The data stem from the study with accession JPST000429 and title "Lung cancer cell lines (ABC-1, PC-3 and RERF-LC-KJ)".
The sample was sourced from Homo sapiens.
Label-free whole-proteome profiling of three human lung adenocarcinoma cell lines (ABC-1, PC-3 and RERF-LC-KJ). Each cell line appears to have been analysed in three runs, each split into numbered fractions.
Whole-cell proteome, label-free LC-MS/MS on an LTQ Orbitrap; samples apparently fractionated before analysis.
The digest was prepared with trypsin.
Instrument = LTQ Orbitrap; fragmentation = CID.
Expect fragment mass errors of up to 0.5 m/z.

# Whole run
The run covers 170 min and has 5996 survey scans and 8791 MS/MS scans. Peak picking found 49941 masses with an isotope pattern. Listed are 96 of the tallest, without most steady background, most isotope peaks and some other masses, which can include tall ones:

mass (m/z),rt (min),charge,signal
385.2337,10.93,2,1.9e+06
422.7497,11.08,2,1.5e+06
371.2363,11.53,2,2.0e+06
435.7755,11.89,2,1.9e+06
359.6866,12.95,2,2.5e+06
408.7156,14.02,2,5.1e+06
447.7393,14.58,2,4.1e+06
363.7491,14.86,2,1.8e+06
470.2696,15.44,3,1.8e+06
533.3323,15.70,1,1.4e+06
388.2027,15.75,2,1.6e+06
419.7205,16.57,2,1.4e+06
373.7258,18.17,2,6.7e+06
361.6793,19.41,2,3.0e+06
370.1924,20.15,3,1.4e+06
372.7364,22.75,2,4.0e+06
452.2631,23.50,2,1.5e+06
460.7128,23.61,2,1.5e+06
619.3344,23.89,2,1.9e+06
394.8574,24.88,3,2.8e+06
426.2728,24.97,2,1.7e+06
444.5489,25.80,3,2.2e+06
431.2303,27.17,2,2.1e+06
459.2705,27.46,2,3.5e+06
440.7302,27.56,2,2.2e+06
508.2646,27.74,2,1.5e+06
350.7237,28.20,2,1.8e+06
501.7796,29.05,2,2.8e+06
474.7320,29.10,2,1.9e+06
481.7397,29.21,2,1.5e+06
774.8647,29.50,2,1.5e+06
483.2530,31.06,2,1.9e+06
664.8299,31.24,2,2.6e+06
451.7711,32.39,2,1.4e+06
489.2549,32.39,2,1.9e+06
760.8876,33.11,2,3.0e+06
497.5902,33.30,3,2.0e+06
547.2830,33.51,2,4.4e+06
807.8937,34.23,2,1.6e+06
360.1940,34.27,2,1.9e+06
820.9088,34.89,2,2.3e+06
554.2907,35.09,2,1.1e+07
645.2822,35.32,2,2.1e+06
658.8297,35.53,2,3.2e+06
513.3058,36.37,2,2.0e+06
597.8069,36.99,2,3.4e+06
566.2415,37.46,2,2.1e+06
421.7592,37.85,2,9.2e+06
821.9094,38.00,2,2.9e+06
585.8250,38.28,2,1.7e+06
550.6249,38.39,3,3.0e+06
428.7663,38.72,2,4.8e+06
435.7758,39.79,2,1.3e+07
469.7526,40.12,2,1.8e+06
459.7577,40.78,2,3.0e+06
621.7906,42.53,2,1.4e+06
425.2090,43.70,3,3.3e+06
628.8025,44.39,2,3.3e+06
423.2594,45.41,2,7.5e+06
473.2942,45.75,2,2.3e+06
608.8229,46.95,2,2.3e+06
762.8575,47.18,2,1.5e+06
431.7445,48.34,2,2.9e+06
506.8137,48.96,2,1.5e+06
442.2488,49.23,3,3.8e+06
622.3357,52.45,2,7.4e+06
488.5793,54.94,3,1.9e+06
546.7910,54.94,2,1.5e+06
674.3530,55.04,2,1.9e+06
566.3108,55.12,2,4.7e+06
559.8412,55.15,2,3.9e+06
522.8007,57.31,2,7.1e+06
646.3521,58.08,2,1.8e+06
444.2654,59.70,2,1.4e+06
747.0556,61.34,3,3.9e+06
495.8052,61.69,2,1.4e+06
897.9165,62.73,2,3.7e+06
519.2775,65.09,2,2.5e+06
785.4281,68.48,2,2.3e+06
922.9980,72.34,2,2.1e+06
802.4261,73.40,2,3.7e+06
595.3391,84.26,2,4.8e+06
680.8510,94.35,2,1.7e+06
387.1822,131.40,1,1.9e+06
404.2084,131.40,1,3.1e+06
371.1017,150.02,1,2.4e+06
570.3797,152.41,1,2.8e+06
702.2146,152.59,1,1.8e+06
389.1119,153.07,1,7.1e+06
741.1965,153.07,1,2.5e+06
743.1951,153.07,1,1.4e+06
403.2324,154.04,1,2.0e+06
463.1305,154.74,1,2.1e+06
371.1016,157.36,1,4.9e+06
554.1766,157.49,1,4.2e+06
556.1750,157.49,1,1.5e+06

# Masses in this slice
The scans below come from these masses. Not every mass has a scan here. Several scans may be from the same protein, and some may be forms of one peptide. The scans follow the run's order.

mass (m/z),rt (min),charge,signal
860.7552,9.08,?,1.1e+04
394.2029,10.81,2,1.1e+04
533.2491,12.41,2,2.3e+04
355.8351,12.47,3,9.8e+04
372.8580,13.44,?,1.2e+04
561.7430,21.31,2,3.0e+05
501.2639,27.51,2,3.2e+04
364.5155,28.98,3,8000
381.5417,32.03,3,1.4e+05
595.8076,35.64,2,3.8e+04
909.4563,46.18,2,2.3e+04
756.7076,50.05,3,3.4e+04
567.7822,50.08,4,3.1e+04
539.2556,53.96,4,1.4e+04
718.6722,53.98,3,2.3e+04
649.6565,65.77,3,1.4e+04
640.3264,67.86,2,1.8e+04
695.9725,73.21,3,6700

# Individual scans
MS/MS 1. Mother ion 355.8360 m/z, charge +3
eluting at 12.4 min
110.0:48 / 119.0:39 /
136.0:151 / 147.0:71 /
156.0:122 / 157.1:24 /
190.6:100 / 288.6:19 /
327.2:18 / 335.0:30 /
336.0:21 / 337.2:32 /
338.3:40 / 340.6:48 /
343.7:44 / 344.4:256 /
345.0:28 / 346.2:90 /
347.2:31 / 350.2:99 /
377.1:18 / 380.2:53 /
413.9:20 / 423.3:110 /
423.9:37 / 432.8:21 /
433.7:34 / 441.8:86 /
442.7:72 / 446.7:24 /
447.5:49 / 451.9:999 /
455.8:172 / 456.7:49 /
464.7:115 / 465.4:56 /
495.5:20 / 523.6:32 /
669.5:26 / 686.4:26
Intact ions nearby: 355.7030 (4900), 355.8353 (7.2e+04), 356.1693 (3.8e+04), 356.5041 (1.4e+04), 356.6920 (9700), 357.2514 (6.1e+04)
Matched peaks:
m/z 156.0: y1
m/z 380.2: y3
m/z 190.6: y3++
m/z 423.3: y7++
m/z 451.9: y8++
m/z 377.1: b3
m/z 686.4: b6
m/z 343.7: b6++
m/z 455.8: b8++
m/z 350.2: precursor-H2O+++
m/z 110.0: immonium H
m/z 136.0: immonium Y
Suggested sequence: YGRPPDSHH
P(correct): 0.99
Protein: Serine/arginine-rich splicing factor 2 (SRSF2, Q01130)

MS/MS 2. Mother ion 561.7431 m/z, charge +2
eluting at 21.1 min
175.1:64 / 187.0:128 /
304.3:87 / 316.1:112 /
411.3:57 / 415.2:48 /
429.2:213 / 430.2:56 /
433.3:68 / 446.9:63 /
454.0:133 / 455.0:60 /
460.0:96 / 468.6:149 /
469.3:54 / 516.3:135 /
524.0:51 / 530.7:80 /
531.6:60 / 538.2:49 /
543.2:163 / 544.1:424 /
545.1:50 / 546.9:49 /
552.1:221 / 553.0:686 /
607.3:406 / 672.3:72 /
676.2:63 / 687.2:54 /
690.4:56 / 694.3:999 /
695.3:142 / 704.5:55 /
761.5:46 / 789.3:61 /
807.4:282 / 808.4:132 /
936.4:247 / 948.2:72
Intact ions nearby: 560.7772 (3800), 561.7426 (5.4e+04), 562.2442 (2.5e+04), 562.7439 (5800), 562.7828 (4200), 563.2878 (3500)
Matched peaks:
m/z 175.1: y1
m/z 433.3: y3
m/z 607.3: y4
m/z 694.3: y5
m/z 807.4: y6
m/z 936.4: y7
m/z 468.6: y7++
m/z 187.0: b2
m/z 316.1: b3
m/z 429.2: b4
m/z 516.3: b5
m/z 690.4: b6
m/z 948.2: b8
m/z 415.2: y3-H2O
m/z 676.2: y5-H2O
m/z 789.3: y6-H2O
m/z 460.0: y7-H2O++
m/z 411.3: b4-H2O
m/z 672.3: b6-H2O
m/z 304.3: y2 or y4++
m/z 553.0: precursor-H2O++
m/z 430.2: b4 isotope
m/z 695.3: y5 isotope
m/z 808.4: y6 isotope
Suggested sequence: GEELSC[+71.0371]EER
P(correct): 0.90
Protein: 14-3-3 protein sigma (SFN, P31947)

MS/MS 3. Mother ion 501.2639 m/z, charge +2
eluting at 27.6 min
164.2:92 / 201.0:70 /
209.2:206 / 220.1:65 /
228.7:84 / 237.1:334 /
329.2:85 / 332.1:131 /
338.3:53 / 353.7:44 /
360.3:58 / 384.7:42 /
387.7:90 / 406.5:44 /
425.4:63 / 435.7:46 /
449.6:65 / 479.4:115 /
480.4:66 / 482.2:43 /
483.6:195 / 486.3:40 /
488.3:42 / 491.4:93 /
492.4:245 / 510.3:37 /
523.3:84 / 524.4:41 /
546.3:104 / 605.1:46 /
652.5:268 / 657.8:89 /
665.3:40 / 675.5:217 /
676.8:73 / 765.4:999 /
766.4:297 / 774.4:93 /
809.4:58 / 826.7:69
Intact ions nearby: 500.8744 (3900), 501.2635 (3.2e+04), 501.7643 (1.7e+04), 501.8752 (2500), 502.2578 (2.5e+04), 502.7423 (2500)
Matched peaks:
m/z 523.3: y5
m/z 652.5: y6
m/z 765.4: y7
m/z 237.1: b2
m/z 479.4: b4
m/z 332.1: b3-H2O
m/z 809.4: b8-H2O
m/z 209.2: a2
m/z 492.4: precursor-H2O++
m/z 766.4: y7 isotope
Suggested sequence: HVLESGGFR
P(correct): 0.65
Protein: Pyrroline-5-carboxylate reductase 1, mitochondrial (PYCR1, P32322), if the peptide is right

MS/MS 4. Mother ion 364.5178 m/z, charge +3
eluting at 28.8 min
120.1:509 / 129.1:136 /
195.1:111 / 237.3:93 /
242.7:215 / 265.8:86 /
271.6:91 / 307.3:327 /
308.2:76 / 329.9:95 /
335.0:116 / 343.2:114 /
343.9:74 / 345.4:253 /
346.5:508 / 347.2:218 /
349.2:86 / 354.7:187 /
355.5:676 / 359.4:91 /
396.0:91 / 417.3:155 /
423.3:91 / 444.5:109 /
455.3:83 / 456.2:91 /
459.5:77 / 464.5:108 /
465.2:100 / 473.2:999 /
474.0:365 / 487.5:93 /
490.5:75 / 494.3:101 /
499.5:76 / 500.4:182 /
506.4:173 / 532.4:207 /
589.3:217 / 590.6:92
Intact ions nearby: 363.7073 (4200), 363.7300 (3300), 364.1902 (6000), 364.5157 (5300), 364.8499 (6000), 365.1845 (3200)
Matched peaks:
m/z 346.5: y3
m/z 345.4: b3
m/z 473.2: b9++
Suggested sequence: EQSEGSKAQK
P(correct): 0.65
Protein: Opioid growth factor receptor-like protein 1 (OGFRL1, Q5TC84), if the peptide is right

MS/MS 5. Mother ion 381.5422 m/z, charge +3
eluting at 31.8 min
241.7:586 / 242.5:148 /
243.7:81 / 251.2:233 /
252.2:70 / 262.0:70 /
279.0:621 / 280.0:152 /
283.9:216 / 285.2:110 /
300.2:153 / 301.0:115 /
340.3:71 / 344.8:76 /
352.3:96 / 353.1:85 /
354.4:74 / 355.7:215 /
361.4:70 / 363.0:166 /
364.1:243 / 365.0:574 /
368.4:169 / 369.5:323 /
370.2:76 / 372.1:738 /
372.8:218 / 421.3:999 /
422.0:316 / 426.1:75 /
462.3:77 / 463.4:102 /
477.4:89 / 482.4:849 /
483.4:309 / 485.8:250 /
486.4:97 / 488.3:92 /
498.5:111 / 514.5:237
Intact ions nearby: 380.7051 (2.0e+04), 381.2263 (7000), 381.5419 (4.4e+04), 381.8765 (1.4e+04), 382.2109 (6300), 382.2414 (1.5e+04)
Matched peaks:
m/z 372.1: y3
m/z 300.2: y5++
m/z 365.0: y6++
m/z 421.3: y7++
m/z 485.8: y8++
m/z 514.5: y9++
Suggested sequence: N[+0.9840]GELENIKPK
P(correct): 0.90
Not ruled out: NGELEN[+0.9840]IKPK (0.05)
Protein: Platelet-activating factor acetylhydrolase IB subunit alpha2 (PAFAH1B2, P68402)

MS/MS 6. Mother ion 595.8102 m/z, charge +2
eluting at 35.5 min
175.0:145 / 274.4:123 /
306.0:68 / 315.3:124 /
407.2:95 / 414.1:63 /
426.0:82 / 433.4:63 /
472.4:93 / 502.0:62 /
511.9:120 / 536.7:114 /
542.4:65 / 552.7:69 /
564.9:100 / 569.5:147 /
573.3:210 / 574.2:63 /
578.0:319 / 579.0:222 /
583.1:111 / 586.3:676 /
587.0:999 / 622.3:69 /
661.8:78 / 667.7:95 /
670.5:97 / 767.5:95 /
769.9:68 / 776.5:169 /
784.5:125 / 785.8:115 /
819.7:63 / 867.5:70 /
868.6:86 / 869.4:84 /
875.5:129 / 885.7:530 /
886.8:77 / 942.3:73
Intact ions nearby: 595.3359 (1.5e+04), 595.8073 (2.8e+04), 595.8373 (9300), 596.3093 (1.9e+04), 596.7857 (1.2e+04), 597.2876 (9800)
Matched peaks:
m/z 175.0: y1
m/z 274.4: y2
m/z 472.4: y4
m/z 569.5: y5
m/z 670.5: y6
m/z 784.5: y7
m/z 885.7: y8
m/z 306.0: b2
m/z 407.2: b3
m/z 622.3: b5
m/z 767.5: y7-NH3
m/z 867.5: y8-H2O
m/z 868.6: y8-NH3
m/z 587.0: precursor-H2O++
m/z 886.8: y8 isotope
Suggested sequence: C[+71.0371]MTNTPVVVR
P(correct): 0.90
Protein: Pyrroline-5-carboxylate reductase 1, mitochondrial (PYCR1, P32322)

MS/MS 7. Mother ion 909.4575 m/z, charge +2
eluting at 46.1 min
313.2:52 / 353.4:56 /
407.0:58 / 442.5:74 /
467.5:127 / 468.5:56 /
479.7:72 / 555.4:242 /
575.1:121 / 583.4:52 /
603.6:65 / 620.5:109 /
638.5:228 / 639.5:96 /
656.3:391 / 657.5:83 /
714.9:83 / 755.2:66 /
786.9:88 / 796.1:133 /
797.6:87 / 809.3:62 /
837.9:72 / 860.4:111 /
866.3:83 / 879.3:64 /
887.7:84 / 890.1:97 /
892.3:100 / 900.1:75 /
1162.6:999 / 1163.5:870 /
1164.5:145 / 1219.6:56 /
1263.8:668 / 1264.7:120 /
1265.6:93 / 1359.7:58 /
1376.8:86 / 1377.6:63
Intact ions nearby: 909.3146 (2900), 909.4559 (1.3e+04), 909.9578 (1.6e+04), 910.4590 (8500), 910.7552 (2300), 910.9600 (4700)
Matched peaks:
m/z 1162.6: y11
m/z 1263.8: y12
m/z 1376.8: y13
m/z 866.3: y16++
m/z 313.2: b3
m/z 442.5: b4
m/z 555.4: b5
m/z 656.3: b6
m/z 1359.7: y13-NH3
m/z 638.5: b6-H2O
m/z 657.5: b6 isotope
m/z 1163.5: y11 isotope
m/z 1264.7: y12 isotope
m/z 1377.6: y13 isotope
Suggested sequence: SPQELTPSSQSEGVMLK
P(correct): 0.90
Protein: Transcription cofactor vestigial-like protein 1 (VGLL1, Q99990)

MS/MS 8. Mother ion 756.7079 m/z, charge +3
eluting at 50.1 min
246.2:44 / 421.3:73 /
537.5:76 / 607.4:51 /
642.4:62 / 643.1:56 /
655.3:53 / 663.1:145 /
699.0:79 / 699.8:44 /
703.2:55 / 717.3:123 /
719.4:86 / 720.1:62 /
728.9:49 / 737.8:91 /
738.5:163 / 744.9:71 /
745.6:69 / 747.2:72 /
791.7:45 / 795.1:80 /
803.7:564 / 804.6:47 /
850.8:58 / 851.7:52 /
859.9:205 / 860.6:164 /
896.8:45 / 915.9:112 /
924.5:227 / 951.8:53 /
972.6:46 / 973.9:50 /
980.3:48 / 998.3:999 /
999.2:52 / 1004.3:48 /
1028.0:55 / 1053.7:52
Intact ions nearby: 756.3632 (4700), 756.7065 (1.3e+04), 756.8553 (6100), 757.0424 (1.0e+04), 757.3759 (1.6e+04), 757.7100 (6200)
Matched peaks:
m/z 717.3: y6
m/z 719.4: y12++
m/z 803.7: y14++
m/z 859.9: y15++
m/z 924.5: y16++
m/z 998.3: y17++
m/z 421.3: b3
m/z 663.1: b5
m/z 246.2: a2
m/z 915.9: y16-H2O++ or y16-NH3++
Suggested sequence: C[+71.0371]VFELPAENDKPHDVEINK
P(correct): 0.90
Protein: Vesicle-associated membrane protein-associated protein B/C (VAPB, O95292)

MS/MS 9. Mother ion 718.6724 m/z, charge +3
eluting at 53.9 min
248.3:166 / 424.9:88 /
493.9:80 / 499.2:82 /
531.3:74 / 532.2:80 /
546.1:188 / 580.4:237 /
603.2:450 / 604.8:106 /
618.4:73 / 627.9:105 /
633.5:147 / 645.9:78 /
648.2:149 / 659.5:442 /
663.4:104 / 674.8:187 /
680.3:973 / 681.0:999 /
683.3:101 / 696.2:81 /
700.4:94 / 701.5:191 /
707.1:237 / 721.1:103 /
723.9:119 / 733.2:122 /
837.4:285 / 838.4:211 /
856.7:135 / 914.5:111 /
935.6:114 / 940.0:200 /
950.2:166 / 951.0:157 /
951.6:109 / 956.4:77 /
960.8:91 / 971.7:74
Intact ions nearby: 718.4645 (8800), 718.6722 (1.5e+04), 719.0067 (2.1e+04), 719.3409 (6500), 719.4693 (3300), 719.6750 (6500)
Matched peaks:
m/z 837.4: y7
m/z 532.2: y9++
m/z 856.7: y14++
m/z 971.7: y16++
m/z 648.2: y16+++
m/z 680.3: y17+++
m/z 546.1: b9++
m/z 603.2: b10++
m/z 659.5: b11++
m/z 733.2: b12++
m/z 940.0: b16++
m/z 723.9: b12-H2O++
Suggested sequence: DPDDHTVC[+71.0371]HLLFANQTEK
P(correct): 0.90
Protein: NADH-cytochrome b5 reductase 3 (CYB5R3, P00387)

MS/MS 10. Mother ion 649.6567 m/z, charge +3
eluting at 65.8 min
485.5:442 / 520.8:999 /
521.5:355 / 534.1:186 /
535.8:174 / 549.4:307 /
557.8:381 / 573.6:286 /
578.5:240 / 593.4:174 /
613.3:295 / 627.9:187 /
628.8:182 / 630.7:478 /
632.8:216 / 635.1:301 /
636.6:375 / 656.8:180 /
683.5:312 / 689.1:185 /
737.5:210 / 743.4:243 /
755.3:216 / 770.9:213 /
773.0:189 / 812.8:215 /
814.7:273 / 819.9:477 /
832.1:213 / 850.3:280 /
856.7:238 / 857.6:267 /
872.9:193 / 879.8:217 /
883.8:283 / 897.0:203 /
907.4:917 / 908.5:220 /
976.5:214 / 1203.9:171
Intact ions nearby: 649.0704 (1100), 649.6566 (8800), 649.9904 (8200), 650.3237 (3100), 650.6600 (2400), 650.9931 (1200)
Matched peaks:
m/z 485.5: y7++
m/z 520.8: y8++
m/z 879.8: y14++
m/z 907.4: b7
m/z 819.9: b13++
m/z 908.5: b7 isotope
Suggested sequence: [+42.0106]-M[+15.9949]WTFLGIATFTYFYK
P(correct): 0.85
Protein: Squalene monooxygenase (SQLE, Q14534)

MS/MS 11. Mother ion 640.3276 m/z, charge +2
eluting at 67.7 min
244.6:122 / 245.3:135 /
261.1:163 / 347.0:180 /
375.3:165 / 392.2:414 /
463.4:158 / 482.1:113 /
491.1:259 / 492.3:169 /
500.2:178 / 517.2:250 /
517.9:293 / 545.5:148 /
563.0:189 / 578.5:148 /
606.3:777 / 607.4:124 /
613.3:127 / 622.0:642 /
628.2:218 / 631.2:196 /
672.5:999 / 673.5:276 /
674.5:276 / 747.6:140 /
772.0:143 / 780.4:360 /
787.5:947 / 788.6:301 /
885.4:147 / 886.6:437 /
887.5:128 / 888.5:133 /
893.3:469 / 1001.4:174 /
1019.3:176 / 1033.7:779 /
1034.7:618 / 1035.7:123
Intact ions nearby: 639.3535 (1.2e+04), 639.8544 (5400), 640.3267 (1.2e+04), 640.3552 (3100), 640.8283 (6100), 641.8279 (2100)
Matched peaks:
m/z 261.1: y2
m/z 392.2: y3
m/z 606.3: y5
m/z 780.4: y6
m/z 893.3: y7
m/z 500.2: b5
m/z 674.5: b6
m/z 888.5: b8
m/z 1019.3: b9
m/z 482.1: b5-H2O
m/z 1001.4: b9-H2O
m/z 631.2: precursor-H2O++
m/z 607.4: y5 isotope
Suggested sequence: DGTILC[+71.0371]TLMNK
P(correct): 0.90
Protein: Calponin-2 (CNN2, Q99439)

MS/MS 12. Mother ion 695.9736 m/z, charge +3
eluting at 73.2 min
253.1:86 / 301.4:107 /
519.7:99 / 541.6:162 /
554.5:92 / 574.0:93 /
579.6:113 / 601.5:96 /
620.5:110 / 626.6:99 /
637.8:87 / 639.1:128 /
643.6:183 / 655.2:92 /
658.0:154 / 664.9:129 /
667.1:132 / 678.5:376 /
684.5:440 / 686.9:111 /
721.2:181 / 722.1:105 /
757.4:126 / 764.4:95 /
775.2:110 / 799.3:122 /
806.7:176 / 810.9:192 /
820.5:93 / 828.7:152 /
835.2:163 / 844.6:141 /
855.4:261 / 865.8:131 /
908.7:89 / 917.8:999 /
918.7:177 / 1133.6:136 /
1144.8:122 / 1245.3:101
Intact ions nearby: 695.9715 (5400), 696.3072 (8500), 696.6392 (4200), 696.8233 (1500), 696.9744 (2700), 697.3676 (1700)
Matched peaks: -
Suggested sequence: unassigned

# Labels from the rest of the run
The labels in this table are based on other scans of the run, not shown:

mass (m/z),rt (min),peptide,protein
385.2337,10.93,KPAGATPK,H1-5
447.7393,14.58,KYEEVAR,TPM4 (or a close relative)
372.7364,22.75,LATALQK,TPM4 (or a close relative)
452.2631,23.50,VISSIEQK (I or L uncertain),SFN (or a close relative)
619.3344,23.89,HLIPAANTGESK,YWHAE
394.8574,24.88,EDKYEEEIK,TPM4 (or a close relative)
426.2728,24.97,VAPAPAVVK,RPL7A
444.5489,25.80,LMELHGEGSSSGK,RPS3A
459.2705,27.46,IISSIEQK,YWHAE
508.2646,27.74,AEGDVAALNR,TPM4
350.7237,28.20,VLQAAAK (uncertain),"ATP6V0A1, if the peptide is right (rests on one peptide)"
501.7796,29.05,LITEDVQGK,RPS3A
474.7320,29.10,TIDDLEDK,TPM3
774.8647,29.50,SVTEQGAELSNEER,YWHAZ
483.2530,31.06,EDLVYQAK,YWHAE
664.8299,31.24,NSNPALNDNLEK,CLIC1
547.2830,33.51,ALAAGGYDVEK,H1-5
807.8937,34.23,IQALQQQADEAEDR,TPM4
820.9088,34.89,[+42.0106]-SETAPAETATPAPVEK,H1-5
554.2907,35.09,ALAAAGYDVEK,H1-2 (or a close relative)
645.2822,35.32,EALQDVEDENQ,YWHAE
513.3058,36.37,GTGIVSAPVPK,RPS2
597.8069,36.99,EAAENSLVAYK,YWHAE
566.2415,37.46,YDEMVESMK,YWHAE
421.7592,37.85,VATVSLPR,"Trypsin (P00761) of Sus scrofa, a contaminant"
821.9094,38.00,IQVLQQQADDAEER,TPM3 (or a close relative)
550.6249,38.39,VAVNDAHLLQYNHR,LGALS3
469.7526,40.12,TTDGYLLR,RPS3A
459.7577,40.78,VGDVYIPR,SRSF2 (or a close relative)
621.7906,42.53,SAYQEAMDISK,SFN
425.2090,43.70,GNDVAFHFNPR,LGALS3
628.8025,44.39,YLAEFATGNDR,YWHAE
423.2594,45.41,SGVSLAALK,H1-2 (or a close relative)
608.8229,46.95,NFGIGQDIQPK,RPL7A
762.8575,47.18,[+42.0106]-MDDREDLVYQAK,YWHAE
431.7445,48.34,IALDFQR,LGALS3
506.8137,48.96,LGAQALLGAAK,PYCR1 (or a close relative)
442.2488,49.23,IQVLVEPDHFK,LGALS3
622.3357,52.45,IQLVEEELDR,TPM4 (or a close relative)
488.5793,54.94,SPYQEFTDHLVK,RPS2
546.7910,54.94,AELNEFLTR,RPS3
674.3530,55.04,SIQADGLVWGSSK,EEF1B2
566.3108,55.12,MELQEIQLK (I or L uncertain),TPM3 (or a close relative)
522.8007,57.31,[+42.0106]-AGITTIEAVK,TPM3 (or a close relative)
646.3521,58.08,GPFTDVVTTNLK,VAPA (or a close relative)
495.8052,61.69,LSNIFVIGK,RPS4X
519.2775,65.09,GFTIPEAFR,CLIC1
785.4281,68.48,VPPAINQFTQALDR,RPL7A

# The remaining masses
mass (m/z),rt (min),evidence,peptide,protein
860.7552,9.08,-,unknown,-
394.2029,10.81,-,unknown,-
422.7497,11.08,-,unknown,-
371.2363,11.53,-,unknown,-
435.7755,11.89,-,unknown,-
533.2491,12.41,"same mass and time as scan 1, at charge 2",YGRPPDSHH,SRSF2
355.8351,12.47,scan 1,YGRPPDSHH,SRSF2
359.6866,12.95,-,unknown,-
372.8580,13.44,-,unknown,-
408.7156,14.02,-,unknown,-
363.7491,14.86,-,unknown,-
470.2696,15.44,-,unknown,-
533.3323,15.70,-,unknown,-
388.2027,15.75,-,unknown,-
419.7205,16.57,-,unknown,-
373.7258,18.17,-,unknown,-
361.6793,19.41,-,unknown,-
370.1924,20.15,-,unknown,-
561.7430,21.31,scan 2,GEELSC[+71.0371]EER,SFN
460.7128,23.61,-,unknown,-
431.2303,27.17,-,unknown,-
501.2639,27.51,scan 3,HVLESGGFR (uncertain),"PYCR1, if the peptide is right"
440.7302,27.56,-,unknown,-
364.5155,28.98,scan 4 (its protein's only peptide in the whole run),EQSEGSKAQK (uncertain),"OGFRL1, if the peptide is right (rests on one peptide)"
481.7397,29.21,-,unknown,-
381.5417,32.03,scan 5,N[+0.9840]GELENIKPK (site uncertain),PAFAH1B2
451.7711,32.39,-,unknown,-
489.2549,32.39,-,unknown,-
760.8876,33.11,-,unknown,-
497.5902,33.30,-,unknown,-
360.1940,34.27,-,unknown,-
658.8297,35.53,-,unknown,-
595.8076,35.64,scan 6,C[+71.0371]MTNTPVVVR,PYCR1
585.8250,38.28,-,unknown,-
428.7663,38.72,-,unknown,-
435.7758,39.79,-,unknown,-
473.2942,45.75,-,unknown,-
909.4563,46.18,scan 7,SPQELTPSSQSEGVMLK,VGLL1
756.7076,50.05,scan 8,C[+71.0371]VFELPAENDKPHDVEINK,VAPB
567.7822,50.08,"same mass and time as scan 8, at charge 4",C[+71.0371]VFELPAENDKPHDVEINK,VAPB
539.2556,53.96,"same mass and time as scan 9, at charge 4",DPDDHTVC[+71.0371]HLLFANQTEK,CYB5R3
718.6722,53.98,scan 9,DPDDHTVC[+71.0371]HLLFANQTEK,CYB5R3
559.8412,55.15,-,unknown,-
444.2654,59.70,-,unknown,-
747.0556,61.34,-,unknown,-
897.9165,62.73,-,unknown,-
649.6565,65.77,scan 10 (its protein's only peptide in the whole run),[+42.0106]-M[+15.9949]WTFLGIATFTYFYK,SQLE (rests on one peptide)
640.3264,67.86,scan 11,DGTILC[+71.0371]TLMNK,CNN2
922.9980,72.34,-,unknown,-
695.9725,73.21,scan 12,unknown,-
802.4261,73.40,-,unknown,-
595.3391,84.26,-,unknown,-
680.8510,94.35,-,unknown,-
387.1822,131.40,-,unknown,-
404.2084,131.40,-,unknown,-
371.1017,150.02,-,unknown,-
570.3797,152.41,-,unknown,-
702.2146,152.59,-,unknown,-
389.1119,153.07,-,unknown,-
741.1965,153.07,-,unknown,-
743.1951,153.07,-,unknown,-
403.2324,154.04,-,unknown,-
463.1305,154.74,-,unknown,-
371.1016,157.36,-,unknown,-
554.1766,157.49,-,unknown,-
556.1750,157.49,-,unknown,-